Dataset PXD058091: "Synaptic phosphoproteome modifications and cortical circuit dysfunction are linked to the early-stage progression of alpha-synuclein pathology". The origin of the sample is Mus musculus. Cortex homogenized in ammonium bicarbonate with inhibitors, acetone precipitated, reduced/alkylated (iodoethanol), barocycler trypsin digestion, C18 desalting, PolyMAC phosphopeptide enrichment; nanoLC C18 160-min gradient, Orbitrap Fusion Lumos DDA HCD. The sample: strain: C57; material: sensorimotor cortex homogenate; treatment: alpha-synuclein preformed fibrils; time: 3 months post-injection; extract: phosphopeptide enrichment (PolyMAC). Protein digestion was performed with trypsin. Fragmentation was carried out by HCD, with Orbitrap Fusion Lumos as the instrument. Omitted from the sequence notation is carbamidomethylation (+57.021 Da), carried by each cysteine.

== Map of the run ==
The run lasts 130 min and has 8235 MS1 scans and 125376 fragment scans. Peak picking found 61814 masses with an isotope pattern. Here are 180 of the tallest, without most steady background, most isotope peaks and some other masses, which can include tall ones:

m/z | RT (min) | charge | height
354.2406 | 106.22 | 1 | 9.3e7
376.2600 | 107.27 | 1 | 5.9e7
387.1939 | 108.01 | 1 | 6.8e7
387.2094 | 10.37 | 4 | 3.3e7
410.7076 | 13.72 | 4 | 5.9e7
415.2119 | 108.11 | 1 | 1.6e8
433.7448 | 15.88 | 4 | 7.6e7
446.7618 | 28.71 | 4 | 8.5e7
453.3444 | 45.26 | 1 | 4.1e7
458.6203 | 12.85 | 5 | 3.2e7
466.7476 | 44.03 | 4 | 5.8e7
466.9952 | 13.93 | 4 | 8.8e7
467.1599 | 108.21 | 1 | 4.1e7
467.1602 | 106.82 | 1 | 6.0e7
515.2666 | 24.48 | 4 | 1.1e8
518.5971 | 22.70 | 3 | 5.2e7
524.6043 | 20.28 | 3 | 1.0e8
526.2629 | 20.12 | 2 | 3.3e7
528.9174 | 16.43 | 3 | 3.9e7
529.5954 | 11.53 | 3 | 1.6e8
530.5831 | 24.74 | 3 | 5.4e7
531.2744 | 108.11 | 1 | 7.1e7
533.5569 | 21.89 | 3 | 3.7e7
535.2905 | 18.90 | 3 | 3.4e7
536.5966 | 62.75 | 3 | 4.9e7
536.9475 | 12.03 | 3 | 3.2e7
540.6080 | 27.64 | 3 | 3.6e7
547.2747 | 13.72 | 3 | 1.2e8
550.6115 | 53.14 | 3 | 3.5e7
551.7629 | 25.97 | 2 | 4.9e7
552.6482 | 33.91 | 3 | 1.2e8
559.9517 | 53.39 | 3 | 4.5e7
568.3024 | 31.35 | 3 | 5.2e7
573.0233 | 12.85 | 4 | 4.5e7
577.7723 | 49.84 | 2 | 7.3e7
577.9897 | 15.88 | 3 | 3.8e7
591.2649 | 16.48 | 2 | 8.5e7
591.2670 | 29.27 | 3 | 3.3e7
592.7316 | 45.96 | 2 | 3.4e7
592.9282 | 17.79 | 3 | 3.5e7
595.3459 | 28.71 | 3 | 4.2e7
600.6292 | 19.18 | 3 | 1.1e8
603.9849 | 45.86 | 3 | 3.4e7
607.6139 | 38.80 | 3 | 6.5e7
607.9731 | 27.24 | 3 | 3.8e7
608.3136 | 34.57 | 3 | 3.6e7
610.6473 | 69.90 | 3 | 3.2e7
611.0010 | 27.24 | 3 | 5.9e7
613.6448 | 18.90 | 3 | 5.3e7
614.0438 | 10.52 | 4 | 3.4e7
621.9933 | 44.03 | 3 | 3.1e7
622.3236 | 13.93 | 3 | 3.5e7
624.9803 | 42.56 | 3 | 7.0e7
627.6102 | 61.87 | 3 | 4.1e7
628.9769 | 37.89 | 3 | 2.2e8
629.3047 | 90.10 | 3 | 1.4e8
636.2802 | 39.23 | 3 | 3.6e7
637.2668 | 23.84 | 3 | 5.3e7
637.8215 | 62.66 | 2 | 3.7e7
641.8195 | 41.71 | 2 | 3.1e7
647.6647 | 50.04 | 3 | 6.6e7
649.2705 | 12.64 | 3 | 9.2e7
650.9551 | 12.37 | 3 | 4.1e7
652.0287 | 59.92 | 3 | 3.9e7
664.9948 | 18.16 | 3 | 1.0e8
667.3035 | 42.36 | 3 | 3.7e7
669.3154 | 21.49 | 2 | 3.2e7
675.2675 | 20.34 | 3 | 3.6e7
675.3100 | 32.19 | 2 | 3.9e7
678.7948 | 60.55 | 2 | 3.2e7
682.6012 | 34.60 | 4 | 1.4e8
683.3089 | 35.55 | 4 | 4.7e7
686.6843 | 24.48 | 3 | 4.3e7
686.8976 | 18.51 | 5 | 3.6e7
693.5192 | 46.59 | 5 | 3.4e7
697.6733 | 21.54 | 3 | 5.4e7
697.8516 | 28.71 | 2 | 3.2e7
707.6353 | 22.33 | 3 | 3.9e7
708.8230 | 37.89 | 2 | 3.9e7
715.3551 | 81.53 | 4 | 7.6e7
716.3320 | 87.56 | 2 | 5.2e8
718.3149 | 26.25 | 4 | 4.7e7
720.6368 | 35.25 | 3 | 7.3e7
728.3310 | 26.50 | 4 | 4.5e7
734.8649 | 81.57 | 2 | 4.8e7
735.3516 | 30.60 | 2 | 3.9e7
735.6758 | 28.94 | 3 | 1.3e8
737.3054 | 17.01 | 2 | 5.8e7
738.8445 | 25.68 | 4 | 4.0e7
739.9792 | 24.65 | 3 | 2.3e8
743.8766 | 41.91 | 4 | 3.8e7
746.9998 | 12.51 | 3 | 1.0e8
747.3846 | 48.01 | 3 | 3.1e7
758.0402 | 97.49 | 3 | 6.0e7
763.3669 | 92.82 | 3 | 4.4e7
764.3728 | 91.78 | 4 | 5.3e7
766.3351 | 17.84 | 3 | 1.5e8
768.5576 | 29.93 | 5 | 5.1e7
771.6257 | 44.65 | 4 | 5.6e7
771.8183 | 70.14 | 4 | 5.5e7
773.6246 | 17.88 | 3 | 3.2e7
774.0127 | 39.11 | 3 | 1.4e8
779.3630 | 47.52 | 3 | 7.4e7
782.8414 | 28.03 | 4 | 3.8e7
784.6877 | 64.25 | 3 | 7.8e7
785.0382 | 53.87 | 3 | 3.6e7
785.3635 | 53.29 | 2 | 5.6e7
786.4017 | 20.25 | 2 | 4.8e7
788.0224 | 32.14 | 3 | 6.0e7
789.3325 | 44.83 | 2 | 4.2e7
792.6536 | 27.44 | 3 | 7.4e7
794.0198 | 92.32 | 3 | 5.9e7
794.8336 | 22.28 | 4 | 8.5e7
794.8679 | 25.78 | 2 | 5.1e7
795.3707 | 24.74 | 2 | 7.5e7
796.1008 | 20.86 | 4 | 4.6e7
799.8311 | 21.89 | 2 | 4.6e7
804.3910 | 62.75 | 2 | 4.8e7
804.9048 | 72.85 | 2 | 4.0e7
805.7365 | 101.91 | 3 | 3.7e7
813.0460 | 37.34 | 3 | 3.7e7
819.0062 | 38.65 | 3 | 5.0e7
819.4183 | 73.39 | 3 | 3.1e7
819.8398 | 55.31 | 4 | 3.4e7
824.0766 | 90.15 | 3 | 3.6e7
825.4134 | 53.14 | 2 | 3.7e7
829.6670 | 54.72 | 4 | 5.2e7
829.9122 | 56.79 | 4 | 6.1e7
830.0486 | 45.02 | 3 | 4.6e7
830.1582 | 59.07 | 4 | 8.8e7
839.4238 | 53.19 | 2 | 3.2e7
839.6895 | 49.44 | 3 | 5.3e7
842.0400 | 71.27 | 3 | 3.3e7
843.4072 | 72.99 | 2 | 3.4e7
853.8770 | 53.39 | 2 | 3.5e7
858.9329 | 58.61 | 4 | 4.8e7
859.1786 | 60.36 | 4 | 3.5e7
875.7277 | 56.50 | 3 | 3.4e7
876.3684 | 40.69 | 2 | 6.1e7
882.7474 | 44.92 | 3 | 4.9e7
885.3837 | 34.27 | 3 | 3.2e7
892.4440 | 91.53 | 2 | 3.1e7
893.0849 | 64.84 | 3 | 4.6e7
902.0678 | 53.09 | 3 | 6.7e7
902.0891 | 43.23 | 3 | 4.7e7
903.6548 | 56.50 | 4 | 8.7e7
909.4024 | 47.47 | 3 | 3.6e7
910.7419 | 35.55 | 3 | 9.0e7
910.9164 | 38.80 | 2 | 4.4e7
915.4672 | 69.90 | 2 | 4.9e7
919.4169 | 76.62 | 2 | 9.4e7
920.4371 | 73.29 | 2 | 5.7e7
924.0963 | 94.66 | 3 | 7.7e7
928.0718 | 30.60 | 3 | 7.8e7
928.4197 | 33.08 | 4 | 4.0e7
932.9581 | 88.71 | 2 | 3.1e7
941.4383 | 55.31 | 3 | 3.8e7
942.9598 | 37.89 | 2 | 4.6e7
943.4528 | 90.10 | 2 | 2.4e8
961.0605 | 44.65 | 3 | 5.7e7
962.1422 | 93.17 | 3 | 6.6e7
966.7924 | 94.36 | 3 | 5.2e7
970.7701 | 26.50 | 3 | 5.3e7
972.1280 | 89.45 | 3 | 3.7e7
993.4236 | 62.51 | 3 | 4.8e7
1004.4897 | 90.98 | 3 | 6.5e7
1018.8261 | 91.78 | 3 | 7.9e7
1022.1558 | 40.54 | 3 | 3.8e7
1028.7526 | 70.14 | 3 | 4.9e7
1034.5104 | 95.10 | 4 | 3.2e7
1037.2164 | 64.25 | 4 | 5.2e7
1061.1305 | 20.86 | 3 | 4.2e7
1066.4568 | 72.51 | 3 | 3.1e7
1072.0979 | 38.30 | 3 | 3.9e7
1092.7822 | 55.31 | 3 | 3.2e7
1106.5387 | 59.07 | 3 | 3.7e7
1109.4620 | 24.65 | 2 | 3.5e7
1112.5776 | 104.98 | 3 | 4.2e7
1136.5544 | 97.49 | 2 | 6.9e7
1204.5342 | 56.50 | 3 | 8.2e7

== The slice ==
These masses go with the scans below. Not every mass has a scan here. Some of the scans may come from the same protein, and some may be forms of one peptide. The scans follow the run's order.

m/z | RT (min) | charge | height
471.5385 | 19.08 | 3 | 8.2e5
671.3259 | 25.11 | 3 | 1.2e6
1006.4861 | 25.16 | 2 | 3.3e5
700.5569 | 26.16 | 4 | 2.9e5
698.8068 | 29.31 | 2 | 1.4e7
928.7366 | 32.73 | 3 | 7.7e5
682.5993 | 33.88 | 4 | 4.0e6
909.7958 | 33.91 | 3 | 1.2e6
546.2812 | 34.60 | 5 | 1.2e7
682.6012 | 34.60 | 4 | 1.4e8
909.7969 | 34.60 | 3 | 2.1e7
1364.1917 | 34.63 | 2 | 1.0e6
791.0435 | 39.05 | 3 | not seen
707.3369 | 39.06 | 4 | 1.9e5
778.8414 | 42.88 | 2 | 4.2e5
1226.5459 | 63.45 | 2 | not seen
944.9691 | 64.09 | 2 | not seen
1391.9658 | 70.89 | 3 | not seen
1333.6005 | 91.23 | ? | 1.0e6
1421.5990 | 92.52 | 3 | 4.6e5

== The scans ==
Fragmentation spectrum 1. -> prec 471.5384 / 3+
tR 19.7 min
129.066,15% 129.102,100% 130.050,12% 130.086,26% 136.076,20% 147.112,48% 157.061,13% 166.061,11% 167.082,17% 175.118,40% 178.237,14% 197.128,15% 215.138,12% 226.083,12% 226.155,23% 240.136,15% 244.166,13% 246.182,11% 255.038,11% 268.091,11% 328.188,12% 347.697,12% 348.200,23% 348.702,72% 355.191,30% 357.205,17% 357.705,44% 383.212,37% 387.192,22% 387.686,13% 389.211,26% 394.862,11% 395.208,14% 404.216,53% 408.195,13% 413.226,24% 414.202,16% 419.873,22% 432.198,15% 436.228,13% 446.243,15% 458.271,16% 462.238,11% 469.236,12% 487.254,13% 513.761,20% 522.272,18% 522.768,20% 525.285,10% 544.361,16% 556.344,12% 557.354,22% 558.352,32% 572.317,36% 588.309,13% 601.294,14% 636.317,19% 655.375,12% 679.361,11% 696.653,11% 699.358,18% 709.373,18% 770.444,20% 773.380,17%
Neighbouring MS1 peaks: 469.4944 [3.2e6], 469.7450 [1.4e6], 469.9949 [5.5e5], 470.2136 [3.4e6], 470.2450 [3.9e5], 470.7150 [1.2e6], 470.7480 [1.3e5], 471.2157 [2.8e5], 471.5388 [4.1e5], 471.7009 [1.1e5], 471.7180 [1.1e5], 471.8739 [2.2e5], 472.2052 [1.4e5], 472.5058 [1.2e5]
Matches:
#1 GGS(ph)SASLHNSLM(ox)R, probability 45%
#2 GGSS(ph)ASLHNSLM(ox)R, probability 40%
Same sequence; the site is what is uncertain.
Protein: Sodium/potassium/calcium exchanger 2 (Slc24a2, Q8BUN9)
Matched peaks (top candidate):
m/z 175.118: y1
m/z 355.191: y6-64^2+
m/z 387.192: y6^2+
m/z 458.271: y4-64
m/z 487.254: y8^2+
m/z 513.761: y9-18^2+
m/z 522.272: y4
m/z 522.768: y9^2+
m/z 572.317: y5-64
m/z 636.317: y5
m/z 709.373: y6-64
m/z 773.380: y6

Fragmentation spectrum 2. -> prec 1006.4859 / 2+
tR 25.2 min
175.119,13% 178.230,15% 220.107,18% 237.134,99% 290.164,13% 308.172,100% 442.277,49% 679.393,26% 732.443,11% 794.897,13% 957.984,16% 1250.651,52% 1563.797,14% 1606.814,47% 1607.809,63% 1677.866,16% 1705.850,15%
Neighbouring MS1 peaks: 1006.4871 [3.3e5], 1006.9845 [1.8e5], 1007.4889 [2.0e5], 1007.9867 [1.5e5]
Matches:
#1 VHAPSATPSTSAQPAS(ph)PVAR, probability 90%
Protein: SH2 domain-containing protein 3C (Sh2d3c, Q9QZS8)
Matched peaks:
m/z 175.119: y1
m/z 237.134: b2
m/z 290.164: b3-18
m/z 308.172: b3
m/z 442.277: y4
m/z 679.393: y7-98
m/z 1250.651: y13-98
m/z 1606.814: y17-98
m/z 1607.809: y17-98 13C
m/z 1677.866: y18-98

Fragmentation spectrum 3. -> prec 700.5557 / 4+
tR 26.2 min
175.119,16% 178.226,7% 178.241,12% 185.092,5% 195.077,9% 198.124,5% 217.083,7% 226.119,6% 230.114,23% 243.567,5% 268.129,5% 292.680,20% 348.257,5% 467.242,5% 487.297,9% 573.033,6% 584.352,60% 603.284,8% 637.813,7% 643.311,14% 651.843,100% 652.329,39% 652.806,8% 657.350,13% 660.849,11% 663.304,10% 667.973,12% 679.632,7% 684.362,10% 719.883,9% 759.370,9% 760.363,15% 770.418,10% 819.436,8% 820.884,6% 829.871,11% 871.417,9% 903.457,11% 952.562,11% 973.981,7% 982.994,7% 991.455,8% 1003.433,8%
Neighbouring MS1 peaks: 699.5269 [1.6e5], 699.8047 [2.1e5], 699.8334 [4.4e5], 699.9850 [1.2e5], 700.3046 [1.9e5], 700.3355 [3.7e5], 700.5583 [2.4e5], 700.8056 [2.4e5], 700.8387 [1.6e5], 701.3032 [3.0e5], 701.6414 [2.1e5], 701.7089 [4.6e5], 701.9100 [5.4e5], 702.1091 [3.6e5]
Matches:
#1 TQNSCM(ox)EES(ph)PTAGDKDGPTLPSKPR, probability 65%
#2 TQNS(ph)CM(ox)EESPTAGDKDGPTLPSKPR, probability 20%
Same sequence; the site is what is uncertain.
Protein: a variant or close relative of Sodium/potassium/calcium exchanger 2 (Slc24a2, Q8BUN9)
Matched peaks (top candidate):
m/z 175.119: y1
m/z 230.114: b2
m/z 292.680: y5^2+
m/z 487.297: y4
m/z 584.352: y5
m/z 684.362: y13^2+
m/z 719.883: y14^2+
m/z 770.418: y15^2+
m/z 952.562: y9

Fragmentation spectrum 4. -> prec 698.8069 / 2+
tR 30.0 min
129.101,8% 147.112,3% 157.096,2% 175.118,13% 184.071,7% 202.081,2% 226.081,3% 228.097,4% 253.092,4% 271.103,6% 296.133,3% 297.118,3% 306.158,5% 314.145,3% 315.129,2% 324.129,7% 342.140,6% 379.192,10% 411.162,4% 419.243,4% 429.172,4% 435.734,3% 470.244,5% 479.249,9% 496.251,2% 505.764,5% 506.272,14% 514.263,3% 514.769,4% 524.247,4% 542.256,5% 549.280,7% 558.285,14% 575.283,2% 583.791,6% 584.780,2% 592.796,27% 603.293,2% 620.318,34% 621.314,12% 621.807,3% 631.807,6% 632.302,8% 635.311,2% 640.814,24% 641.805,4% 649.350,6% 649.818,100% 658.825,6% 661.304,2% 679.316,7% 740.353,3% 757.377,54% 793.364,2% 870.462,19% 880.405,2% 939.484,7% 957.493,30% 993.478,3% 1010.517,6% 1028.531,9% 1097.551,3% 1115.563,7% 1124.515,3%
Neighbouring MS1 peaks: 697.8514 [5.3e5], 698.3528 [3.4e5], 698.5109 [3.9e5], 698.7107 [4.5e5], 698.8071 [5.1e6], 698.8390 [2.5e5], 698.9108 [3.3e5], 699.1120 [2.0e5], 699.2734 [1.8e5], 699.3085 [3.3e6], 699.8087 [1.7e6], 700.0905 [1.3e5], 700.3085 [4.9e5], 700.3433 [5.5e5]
Matches:
#1 GGS(ph)SASLHNSLMR, probability 60%
#2 GGSS(ph)ASLHNSLMR, probability 40%
Same sequence; the site is what is uncertain.
Protein: Sodium/potassium/calcium exchanger 2 (Slc24a2, Q8BUN9)
Matched peaks (top candidate):
m/z 175.118: y1
m/z 184.071: b3-98
m/z 202.081: internal-NS
m/z 271.103: b4-98
m/z 306.158: y2
m/z 342.140: b5-98
m/z 379.192: y6^2+
m/z 419.243: y3
m/z 429.172: b6-98
m/z 435.734: y7^2+
m/z 470.244: y8-18^2+
m/z 479.249: y8^2+
m/z 505.764: y9-18^2+
m/z 506.272: y4
m/z 514.769: y9^2+
m/z 542.256: b7-98
m/z 549.280: y10-18^2+
m/z 558.285: y10^2+
m/z 592.796: y11-98^2+
m/z 603.293: y5-17
m/z 620.318: y5
m/z 649.818: parent-98^2+
m/z 679.316: b8-98
m/z 740.353: y6-17
m/z 757.377: y6
m/z 793.364: b9-98
m/z 870.462: y7
m/z 939.484: y8-18
m/z 957.493: y8
m/z 993.478: b11-98
m/z 1010.517: y9-18
m/z 1028.531: y9
m/z 1097.551: y10-18
m/z 1115.563: y10
m/z 1124.515: b12-98

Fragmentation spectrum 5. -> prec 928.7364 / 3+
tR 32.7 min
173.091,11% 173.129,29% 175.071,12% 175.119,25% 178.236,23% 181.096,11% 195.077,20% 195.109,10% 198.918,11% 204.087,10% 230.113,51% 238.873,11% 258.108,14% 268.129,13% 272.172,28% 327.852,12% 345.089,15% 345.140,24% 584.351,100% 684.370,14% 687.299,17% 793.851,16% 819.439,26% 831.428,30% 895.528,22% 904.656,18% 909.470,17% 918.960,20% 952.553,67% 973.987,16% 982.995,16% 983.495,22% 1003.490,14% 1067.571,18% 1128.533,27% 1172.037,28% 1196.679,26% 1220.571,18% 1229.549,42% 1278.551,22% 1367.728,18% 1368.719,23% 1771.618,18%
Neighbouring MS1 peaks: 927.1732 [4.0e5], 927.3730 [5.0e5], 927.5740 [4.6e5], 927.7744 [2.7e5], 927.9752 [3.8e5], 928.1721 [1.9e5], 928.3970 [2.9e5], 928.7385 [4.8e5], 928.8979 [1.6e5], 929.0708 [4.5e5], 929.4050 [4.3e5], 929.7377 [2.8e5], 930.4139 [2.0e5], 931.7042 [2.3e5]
Matches:
#1 TQN(deam)S(ph)CMEESPTAGDKDGPTLPSKPR, probability 70%
#2 TQNSCMEES(ph)PTAGDKDGPTLPSKPR as its M+1 isotope, probability 10%
#3 TQNS(ph)CMEESPTAGDKDGPTLPSKPR as its M+1 isotope, probability 5%
Protein: a variant or close relative of Sodium/potassium/calcium exchanger 2 (Slc24a2, Q8BUN9)
Matched peaks (top candidate):
m/z 173.091: internal-TA
m/z 175.119: y1
m/z 230.113: b2
m/z 272.172: y2
m/z 345.140: b3
m/z 584.351: y5
m/z 684.370: y13^2+
m/z 895.528: y8
m/z 952.553: y9
m/z 1067.571: y10
m/z 1367.728: y13

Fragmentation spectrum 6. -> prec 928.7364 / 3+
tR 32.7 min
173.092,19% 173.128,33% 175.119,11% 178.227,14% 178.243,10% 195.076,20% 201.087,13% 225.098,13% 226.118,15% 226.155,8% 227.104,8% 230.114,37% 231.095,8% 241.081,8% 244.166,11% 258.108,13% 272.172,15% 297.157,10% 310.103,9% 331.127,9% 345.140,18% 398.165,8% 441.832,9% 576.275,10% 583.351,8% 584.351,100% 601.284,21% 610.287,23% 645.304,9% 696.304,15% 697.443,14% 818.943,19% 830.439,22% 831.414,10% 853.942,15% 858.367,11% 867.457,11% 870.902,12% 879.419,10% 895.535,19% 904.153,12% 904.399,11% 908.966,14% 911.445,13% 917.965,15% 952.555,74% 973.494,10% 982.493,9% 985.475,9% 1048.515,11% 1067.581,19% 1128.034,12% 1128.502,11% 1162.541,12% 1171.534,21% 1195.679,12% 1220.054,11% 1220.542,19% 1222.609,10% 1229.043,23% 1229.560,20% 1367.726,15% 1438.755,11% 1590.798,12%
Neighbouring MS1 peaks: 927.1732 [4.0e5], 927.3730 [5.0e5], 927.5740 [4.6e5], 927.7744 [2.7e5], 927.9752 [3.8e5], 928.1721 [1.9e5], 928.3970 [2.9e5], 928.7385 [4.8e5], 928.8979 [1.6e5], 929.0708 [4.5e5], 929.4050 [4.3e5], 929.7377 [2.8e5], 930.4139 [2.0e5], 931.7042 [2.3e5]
Matches:
#1 TQNSCMEES(ph)PTAGDKDGPTLPSKPR as its M+1 isotope, probability 90%
#2 TQN(deam)S(ph)CMEESPTAGDKDGPTLPSKPR, probability 5%
Protein: a variant or close relative of Sodium/potassium/calcium exchanger 2 (Slc24a2, Q8BUN9)
Matched peaks (top candidate):
m/z 173.092: internal-TA
m/z 175.119: y1
m/z 226.155: internal-KP
m/z 230.114: b2
m/z 272.172: y2
m/z 345.140: internal-TAGD
m/z 584.351: y5
m/z 697.443: y6
m/z 818.943: y16^2+
m/z 895.535: y8
m/z 917.965: y18-98^2+
m/z 952.555: y9
m/z 982.493: y19-98^2+
m/z 1067.581: y10
m/z 1128.034: y21-98^2+
m/z 1171.534: y22-98^2+
m/z 1195.679: y11
m/z 1220.542: y22^2+
m/z 1367.726: y13
m/z 1438.755: y14

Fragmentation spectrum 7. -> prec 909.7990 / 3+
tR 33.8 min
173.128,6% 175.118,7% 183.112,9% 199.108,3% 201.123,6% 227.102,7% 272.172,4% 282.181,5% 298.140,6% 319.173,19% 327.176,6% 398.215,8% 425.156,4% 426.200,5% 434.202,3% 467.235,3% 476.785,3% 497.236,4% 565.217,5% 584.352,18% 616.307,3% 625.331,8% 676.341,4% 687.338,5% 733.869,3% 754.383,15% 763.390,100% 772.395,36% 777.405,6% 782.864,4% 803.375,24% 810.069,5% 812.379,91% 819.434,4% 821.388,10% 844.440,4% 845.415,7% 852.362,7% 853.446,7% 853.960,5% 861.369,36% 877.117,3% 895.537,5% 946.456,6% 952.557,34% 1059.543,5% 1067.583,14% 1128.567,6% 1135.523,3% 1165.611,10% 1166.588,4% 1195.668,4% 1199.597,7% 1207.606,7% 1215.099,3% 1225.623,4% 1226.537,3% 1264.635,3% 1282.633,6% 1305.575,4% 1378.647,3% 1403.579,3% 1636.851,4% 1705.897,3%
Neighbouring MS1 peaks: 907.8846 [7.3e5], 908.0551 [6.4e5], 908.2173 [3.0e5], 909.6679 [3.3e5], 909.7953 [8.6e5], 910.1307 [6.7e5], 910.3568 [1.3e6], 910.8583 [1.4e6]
Matches:
#1 VTVPEAQAKS(ph)PTAGDKDGPTLPSKPR, probability 85%
Protein: Sodium/potassium/calcium exchanger 2 (Slc24a2, Q8BUN9)
Matched peaks:
m/z 173.128: a2
m/z 175.118: y1
m/z 183.112: b2-18
m/z 201.123: b2
m/z 272.172: y2
m/z 282.181: b3-18
m/z 298.140: internal-PEA
m/z 426.200: internal-PEAQ
m/z 476.785: y9^2+
m/z 497.236: internal-PEAQA
m/z 584.352: y5
m/z 625.331: internal-PEAQAK
m/z 810.069: y23^3+
m/z 853.446: y17-98^2+
m/z 895.537: y8
m/z 952.557: y9
m/z 1067.583: y10
m/z 1165.611: y23-98^2+
m/z 1195.668: y11
m/z 1636.851: y16
m/z 1705.897: y17-98

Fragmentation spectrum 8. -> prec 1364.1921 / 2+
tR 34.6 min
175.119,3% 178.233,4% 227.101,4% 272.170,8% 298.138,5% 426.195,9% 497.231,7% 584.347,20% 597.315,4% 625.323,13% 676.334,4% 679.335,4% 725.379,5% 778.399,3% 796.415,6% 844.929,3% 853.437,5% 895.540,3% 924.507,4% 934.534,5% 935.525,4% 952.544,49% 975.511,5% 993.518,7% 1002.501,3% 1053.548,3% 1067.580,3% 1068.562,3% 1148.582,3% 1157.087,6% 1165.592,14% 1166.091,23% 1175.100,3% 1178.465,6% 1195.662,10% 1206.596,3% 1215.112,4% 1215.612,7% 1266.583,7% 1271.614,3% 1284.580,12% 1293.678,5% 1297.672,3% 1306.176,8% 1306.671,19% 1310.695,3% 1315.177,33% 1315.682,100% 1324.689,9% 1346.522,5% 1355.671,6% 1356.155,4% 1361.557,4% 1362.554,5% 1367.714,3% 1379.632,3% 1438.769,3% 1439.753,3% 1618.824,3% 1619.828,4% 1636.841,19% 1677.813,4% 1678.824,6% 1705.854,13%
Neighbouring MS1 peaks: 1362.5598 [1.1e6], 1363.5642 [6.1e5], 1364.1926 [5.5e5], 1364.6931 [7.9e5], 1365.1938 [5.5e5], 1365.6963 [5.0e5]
The same neutral mass as scan 7, at another charge. Recurring here: that scan's y1, y2, y5, y8, y9, y10, y11 and y16.
Matches:
#1 VTVPEAQAKS(ph)PTAGDKDGPTLPSKPR, probability 98%
Protein: Sodium/potassium/calcium exchanger 2 (Slc24a2, Q8BUN9)
Matched peaks:
m/z 175.119: y1
m/z 227.101: internal-PE
m/z 272.170: y2
m/z 298.138: internal-PEA
m/z 426.195: internal-PEAQ
m/z 497.231: internal-PEAQA
m/z 584.347: y5
m/z 597.315: b6
m/z 625.323: internal-PEAQAK
m/z 725.379: b7
m/z 778.399: b8-18
m/z 796.415: b8
m/z 853.437: y17-98^2+
m/z 895.540: y8
m/z 924.507: b9
m/z 934.534: y9-18
m/z 935.525: y9-17
m/z 952.544: y9
m/z 993.518: b10-98
m/z 1067.580: y10
m/z 1165.592: y23-98^2+
m/z 1166.091: y22^2+
m/z 1195.662: y11
m/z 1215.112: y24-98^2+
m/z 1215.612: y24-98^2+ 13C
m/z 1271.614: b12-18
m/z 1293.678: y12-17
m/z 1310.695: y12
m/z 1315.177: parent-98^2+
m/z 1315.682: parent-98^2+ 13C
m/z 1355.671: parent-17^2+
m/z 1367.714: y13
m/z 1438.769: y14
m/z 1618.824: y16-18
m/z 1619.828: y16-17
m/z 1636.841: y16
m/z 1677.813: b17-98
m/z 1678.824: b17-98 13C
m/z 1705.854: y17-98

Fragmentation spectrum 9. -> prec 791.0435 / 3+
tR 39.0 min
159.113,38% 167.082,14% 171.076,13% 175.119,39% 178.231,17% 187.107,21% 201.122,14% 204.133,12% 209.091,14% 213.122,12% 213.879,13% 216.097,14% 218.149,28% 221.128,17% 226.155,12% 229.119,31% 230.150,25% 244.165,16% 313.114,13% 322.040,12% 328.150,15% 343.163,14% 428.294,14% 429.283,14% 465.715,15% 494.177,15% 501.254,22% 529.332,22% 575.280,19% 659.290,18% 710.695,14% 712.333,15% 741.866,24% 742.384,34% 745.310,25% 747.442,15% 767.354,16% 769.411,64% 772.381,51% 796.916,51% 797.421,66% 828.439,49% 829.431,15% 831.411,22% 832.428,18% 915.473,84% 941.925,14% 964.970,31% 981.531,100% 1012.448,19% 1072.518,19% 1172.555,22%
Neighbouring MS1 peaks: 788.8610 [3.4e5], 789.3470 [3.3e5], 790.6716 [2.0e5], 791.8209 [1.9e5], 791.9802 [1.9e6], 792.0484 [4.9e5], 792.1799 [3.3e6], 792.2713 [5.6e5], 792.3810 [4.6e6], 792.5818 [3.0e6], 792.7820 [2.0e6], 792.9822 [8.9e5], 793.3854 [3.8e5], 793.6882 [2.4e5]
Matches:
#1 LDNTPAS(ph)PPRSPTEPSDTPIAK, probability 85%
Protein: Transforming acidic coiled-coil-containing protein 2 (Tacc2, Q9JJG0)
Matched peaks:
m/z 201.122: a2
m/z 218.149: y2
m/z 229.119: b2
m/z 328.150: internal-PTE
m/z 343.163: b3
m/z 428.294: y4
m/z 529.332: y5
m/z 796.916: y15^2+
m/z 797.421: y15^2+ 13C
m/z 828.439: y8
m/z 915.473: y18-98^2+
m/z 1012.448: b19-17^2+

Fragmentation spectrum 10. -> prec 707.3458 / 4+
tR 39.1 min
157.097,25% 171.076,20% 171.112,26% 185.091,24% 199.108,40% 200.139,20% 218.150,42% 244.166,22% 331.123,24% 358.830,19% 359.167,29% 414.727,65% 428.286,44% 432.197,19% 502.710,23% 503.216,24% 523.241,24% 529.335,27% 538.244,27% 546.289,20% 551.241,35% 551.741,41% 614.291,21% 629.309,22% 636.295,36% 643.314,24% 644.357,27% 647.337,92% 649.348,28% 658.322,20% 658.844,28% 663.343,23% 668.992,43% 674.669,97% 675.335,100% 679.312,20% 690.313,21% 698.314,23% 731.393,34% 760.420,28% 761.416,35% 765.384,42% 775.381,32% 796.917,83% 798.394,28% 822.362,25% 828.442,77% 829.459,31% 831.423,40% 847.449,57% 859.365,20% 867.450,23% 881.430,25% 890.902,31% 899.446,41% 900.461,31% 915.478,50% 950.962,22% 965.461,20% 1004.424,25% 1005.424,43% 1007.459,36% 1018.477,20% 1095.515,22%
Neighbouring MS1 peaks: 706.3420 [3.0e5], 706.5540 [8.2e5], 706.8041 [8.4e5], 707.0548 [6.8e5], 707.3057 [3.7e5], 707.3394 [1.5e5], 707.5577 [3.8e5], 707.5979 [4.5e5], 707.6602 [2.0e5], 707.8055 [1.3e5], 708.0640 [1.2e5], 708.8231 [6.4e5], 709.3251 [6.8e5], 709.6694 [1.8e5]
Against scan 9, this peptide measures about 455.25 Da heavier. Shared peaks include scan 9's y2, y4, y5, y8 and y15^2+. Shifted by that mass: scan 9's b3 to 798.394 (b7 here).
Matches:
#1 TPEKLDNTPAS(ph)PPRSPTEPSDTPIAK, probability 90%
Protein: Transforming acidic coiled-coil-containing protein 2 (Tacc2, Q9JJG0)
Matched peaks:
m/z 171.112: a2
m/z 199.108: b2
m/z 200.139: y2-18
m/z 218.150: y2
m/z 331.123: internal-DNT
m/z 414.727: y8^2+
m/z 428.286: y4
m/z 529.335: y5
m/z 643.314: y18^3+
m/z 644.357: y6
m/z 731.393: y7
m/z 796.917: y15^2+
m/z 798.394: b7
m/z 828.442: y8
m/z 831.423: y16-98^2+
m/z 881.430: b8-18
m/z 899.446: b8
m/z 915.478: y18-98^2+

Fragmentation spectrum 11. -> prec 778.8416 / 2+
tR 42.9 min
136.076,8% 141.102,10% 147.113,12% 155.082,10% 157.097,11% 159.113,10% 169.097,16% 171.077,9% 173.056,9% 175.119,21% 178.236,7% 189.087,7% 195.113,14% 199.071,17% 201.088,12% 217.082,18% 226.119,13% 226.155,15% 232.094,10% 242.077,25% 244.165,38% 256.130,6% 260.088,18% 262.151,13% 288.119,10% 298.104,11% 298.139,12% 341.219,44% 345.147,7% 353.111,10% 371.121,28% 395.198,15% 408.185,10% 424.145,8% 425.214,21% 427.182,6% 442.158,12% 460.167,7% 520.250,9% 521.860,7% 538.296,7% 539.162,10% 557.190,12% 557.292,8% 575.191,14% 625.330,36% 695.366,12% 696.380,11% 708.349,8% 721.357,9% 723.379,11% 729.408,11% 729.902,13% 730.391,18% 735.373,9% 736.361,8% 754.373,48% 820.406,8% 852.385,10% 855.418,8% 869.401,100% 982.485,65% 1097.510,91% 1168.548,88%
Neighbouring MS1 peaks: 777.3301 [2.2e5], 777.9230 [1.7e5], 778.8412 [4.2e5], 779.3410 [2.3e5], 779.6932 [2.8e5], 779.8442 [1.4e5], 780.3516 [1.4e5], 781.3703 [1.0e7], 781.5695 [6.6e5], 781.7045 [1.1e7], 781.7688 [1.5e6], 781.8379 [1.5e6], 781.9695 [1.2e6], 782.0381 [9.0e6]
Matches:
#1 N(deam)GSEADIDESLYSR, probability 99%
Protein: Ubiquitin-like modifier-activating enzyme 1 (Uba1, Q02053)
Matched peaks:
m/z 136.076: imm. Y
m/z 173.056: b2
m/z 175.119: y1
m/z 189.087: internal-SE-28
m/z 199.071: internal-SE-18
m/z 201.088: internal-EA
m/z 217.082: internal-SE
m/z 232.094: a3
m/z 242.077: b3-18
m/z 260.088: b3
m/z 262.151: y2
m/z 288.119: internal-SEA
m/z 371.121: b4-18
m/z 408.185: y3-17
m/z 425.214: y3
m/z 442.158: b5-18
m/z 460.167: b5
m/z 538.296: y4
m/z 575.191: b6
m/z 625.330: y5
m/z 736.361: y6-18
m/z 754.373: y6
m/z 869.401: y7
m/z 982.485: y8
m/z 1097.510: y9
m/z 1168.548: y10

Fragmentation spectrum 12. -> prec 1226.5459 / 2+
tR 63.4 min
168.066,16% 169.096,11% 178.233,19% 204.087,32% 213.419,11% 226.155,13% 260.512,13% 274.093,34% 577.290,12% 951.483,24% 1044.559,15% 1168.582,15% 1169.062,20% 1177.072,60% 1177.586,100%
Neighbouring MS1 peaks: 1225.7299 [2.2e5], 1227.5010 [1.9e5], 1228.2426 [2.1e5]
Matches:
#1 DRVS(ph)VGQSCGFNEKQTTSNQK as its M+2 isotope, probability 20%
#2 DRVSVGQS(ph)CGFNEKQTTSNQK as its M+2 isotope, probability 20%
#3 DRVSVGQSCGFNEKQT(ph)TSNQK as its M+2 isotope, probability 10%
#4 DRVSVGQSCGFNEKQTTS(ph)NQK as its M+2 isotope, probability 5%
Same sequence; the site is what is uncertain.
Protein: Protein cordon-bleu (Cobl, Q5NBX1), if the peptide is right
Matched peaks (top candidate):
m/z 577.290: y5
m/z 1177.586: y10

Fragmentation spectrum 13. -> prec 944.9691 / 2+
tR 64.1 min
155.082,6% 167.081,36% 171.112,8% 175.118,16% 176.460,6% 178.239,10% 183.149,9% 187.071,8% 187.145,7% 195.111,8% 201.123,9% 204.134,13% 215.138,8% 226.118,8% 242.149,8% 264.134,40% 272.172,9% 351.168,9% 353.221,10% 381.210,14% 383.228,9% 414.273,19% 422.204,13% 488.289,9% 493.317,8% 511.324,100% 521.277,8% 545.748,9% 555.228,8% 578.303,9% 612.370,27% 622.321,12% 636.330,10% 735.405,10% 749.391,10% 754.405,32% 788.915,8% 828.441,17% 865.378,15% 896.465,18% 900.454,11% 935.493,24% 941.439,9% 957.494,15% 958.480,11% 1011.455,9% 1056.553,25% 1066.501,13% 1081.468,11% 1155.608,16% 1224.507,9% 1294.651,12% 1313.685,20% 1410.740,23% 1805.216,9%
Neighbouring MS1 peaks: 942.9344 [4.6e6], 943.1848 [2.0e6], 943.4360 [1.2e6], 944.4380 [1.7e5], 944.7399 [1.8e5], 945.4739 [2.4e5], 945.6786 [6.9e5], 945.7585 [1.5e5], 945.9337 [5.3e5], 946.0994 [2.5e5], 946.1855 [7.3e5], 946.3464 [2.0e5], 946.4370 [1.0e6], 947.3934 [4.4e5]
Matches:
#1 TIS(ph)PPSAVVETDTPPIGK, probability 99%
Protein: Protein cordon-bleu (Cobl, Q5NBX1)
Matched peaks:
m/z 171.112: internal-AV
m/z 187.145: a2
m/z 195.111: internal-PP
m/z 204.134: y2
m/z 215.138: b2
m/z 381.210: b4-98
m/z 414.273: y4
m/z 511.324: y5
m/z 612.370: y6
m/z 636.330: b7-98
m/z 735.405: b8-98
m/z 754.405: y15^2+
m/z 788.915: y16-98^2+
m/z 828.441: y8
m/z 957.494: y9
m/z 1056.553: y10
m/z 1155.608: y11
m/z 1313.685: y13
m/z 1410.740: y14

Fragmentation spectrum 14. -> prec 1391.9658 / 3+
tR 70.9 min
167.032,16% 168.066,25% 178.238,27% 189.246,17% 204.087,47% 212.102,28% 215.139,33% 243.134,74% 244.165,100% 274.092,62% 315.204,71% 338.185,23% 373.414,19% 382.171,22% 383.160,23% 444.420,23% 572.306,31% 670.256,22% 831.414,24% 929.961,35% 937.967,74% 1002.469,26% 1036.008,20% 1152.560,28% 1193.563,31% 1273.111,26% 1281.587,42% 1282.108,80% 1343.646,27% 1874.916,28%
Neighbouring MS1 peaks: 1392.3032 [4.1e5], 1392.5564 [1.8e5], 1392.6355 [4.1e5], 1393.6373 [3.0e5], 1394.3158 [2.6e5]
Matches:
#1 IELPNSTSTEVEMT(ph)PSSEASEPVQNGNLSHNIEAADAPK, probability 20%
#2 IELPNSTS(ph)TEVEMTPSSEASEPVQNGNLSHNIEAADAPK, probability 10%
#3 IELPNS(ph)TSTEVEMTPSSEASEPVQNGNLSHNIEAADAPK, probability 10%
#4 IELPNSTST(ph)EVEMTPSSEASEPVQNGNLSHNIEAADAPK, probability 5%
Same sequence; the site is what is uncertain.
Protein: Sodium/potassium/calcium exchanger 2 (Slc24a2, Q8BUN9), if the peptide is right
Matched peaks (top candidate):
m/z 212.102: internal-PN
m/z 215.139: a2
m/z 243.134: b2
m/z 244.165: y2
m/z 315.204: y3
m/z 572.306: y6
m/z 937.967: y18^2+
m/z 1152.560: y11
m/z 1273.111: y25-17^2+
m/z 1281.587: y25^2+
m/z 1874.916: y18

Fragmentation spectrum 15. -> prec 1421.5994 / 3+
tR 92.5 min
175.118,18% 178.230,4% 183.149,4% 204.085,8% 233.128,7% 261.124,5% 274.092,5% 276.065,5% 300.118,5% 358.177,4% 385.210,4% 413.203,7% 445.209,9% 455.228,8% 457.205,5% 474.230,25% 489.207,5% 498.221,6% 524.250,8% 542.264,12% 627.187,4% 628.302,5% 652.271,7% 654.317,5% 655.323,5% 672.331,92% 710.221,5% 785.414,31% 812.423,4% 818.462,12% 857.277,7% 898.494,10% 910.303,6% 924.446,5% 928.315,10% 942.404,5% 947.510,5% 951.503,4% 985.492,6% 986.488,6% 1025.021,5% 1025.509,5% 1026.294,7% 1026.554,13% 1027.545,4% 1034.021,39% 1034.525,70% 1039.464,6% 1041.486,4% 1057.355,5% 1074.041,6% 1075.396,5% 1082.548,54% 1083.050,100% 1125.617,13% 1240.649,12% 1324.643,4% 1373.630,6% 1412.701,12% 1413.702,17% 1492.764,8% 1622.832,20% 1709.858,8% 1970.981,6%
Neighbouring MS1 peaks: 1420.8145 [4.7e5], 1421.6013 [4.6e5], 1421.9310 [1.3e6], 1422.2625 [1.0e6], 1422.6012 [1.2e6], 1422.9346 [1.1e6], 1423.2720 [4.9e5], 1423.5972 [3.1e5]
Matches:
#1 DCFPYNNYPDS(ph)DDDTEAPPPYSPIGDDVQLLPTPSDR, probability 35%
#2 DCFPY(ph)NNYPDSDDDTEAPPPYSPIGDDVQLLPTPSDR, probability 25%
#3 DCFPYNNYPDSDDDT(ph)EAPPPYSPIGDDVQLLPTPSDR, probability 15%
#4 DCFPYNNY(ph)PDSDDDTEAPPPYSPIGDDVQLLPTPSDR, probability 15%
Same sequence; the site is what is uncertain.
Protein: Rho GTPase-activating protein 5 (Arhgap5, P97393)
Matched peaks (top candidate):
m/z 175.118: y1
m/z 233.128: internal-PY-28
m/z 261.124: internal-PY
m/z 276.065: b2
m/z 300.118: internal-PSD
m/z 358.177: internal-PPY
m/z 445.209: internal-PPYS
m/z 455.228: internal-PPPY
m/z 457.205: y4-17
m/z 474.230: y4
m/z 489.207: internal-PYNN
m/z 498.221: internal-PIGDD
m/z 652.271: internal-PYNNY
m/z 654.317: y6-18
m/z 672.331: y6
m/z 785.414: y7
m/z 898.494: y8
m/z 985.492: y18^2+
m/z 1025.021: y19-18^2+
m/z 1025.509: y19-17^2+
m/z 1026.554: y9
m/z 1034.021: y19^2+
m/z 1034.525: y19^2+ 13C
m/z 1057.355: b8-17
m/z 1074.041: y20-17^2+
m/z 1082.548: y20^2+
m/z 1083.050: y20^2+ 13C
m/z 1125.617: y10
m/z 1240.649: y11
m/z 1412.701: y13
m/z 1413.702: y13 13C
m/z 1622.832: y15
m/z 1709.858: y16

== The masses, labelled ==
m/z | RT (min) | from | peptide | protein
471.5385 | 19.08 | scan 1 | GGS(ph)SASLHNSLM(ox)R (site uncertain) | Slc24a2
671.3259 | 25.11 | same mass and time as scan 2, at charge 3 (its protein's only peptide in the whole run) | VHAPSATPSTSAQPAS(ph)PVAR | Sh2d3c (rests on one peptide)
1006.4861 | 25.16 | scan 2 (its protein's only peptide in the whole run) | VHAPSATPSTSAQPAS(ph)PVAR | Sh2d3c (rests on one peptide)
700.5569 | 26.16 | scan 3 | TQNSCM(ox)EES(ph)PTAGDKDGPTLPSKPR (site uncertain) | a variant or close relative of Slc24a2
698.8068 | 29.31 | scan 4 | GGS(ph)SASLHNSLMR (site uncertain) | Slc24a2
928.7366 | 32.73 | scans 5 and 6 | TQNSCMEES(ph)PTAGDKDGPTLPSKPR as its M+1 isotope (modification uncertain) | a variant or close relative of Slc24a2
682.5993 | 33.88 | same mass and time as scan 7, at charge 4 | VTVPEAQAKS(ph)PTAGDKDGPTLPSKPR | Slc24a2
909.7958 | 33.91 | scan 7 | VTVPEAQAKS(ph)PTAGDKDGPTLPSKPR | Slc24a2
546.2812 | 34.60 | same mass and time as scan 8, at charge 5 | VTVPEAQAKS(ph)PTAGDKDGPTLPSKPR | Slc24a2
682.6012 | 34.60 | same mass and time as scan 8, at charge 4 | VTVPEAQAKS(ph)PTAGDKDGPTLPSKPR | Slc24a2
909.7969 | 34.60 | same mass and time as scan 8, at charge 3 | VTVPEAQAKS(ph)PTAGDKDGPTLPSKPR | Slc24a2
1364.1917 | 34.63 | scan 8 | VTVPEAQAKS(ph)PTAGDKDGPTLPSKPR | Slc24a2
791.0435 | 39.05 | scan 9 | LDNTPAS(ph)PPRSPTEPSDTPIAK | Tacc2
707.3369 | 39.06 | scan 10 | TPEKLDNTPAS(ph)PPRSPTEPSDTPIAK | Tacc2
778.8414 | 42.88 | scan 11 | N(deam)GSEADIDESLYSR | Uba1
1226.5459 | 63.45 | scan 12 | DRVS(ph)VGQSCGFNEKQTTSNQK as its M+2 isotope (only a guess) | Cobl, if the peptide is right
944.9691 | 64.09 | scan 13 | TIS(ph)PPSAVVETDTPPIGK | Cobl
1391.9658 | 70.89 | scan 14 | IELPNSTSTEVEMT(ph)PSSEASEPVQNGNLSHNIEAADAPK (only a guess) | Slc24a2, if the peptide is right
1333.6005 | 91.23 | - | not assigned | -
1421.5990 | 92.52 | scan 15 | DCFPYNNYPDS(ph)DDDTEAPPPYSPIGDDVQLLPTPSDR (site uncertain) | Arhgap5

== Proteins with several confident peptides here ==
- Scans 1, 3, 4, 5, 6, 7 and 8: 3 peptides of Sodium/potassium/calcium exchanger 2 (Slc24a2, Q8BUN9) or of its close relatives. Scan 14 may belong here too.
- Scans 9 and 10: 2 peptides of Transforming acidic coiled-coil-containing protein 2 (Tacc2, Q9JJG0). These scans cover residues 500-525 of its 1149 residues.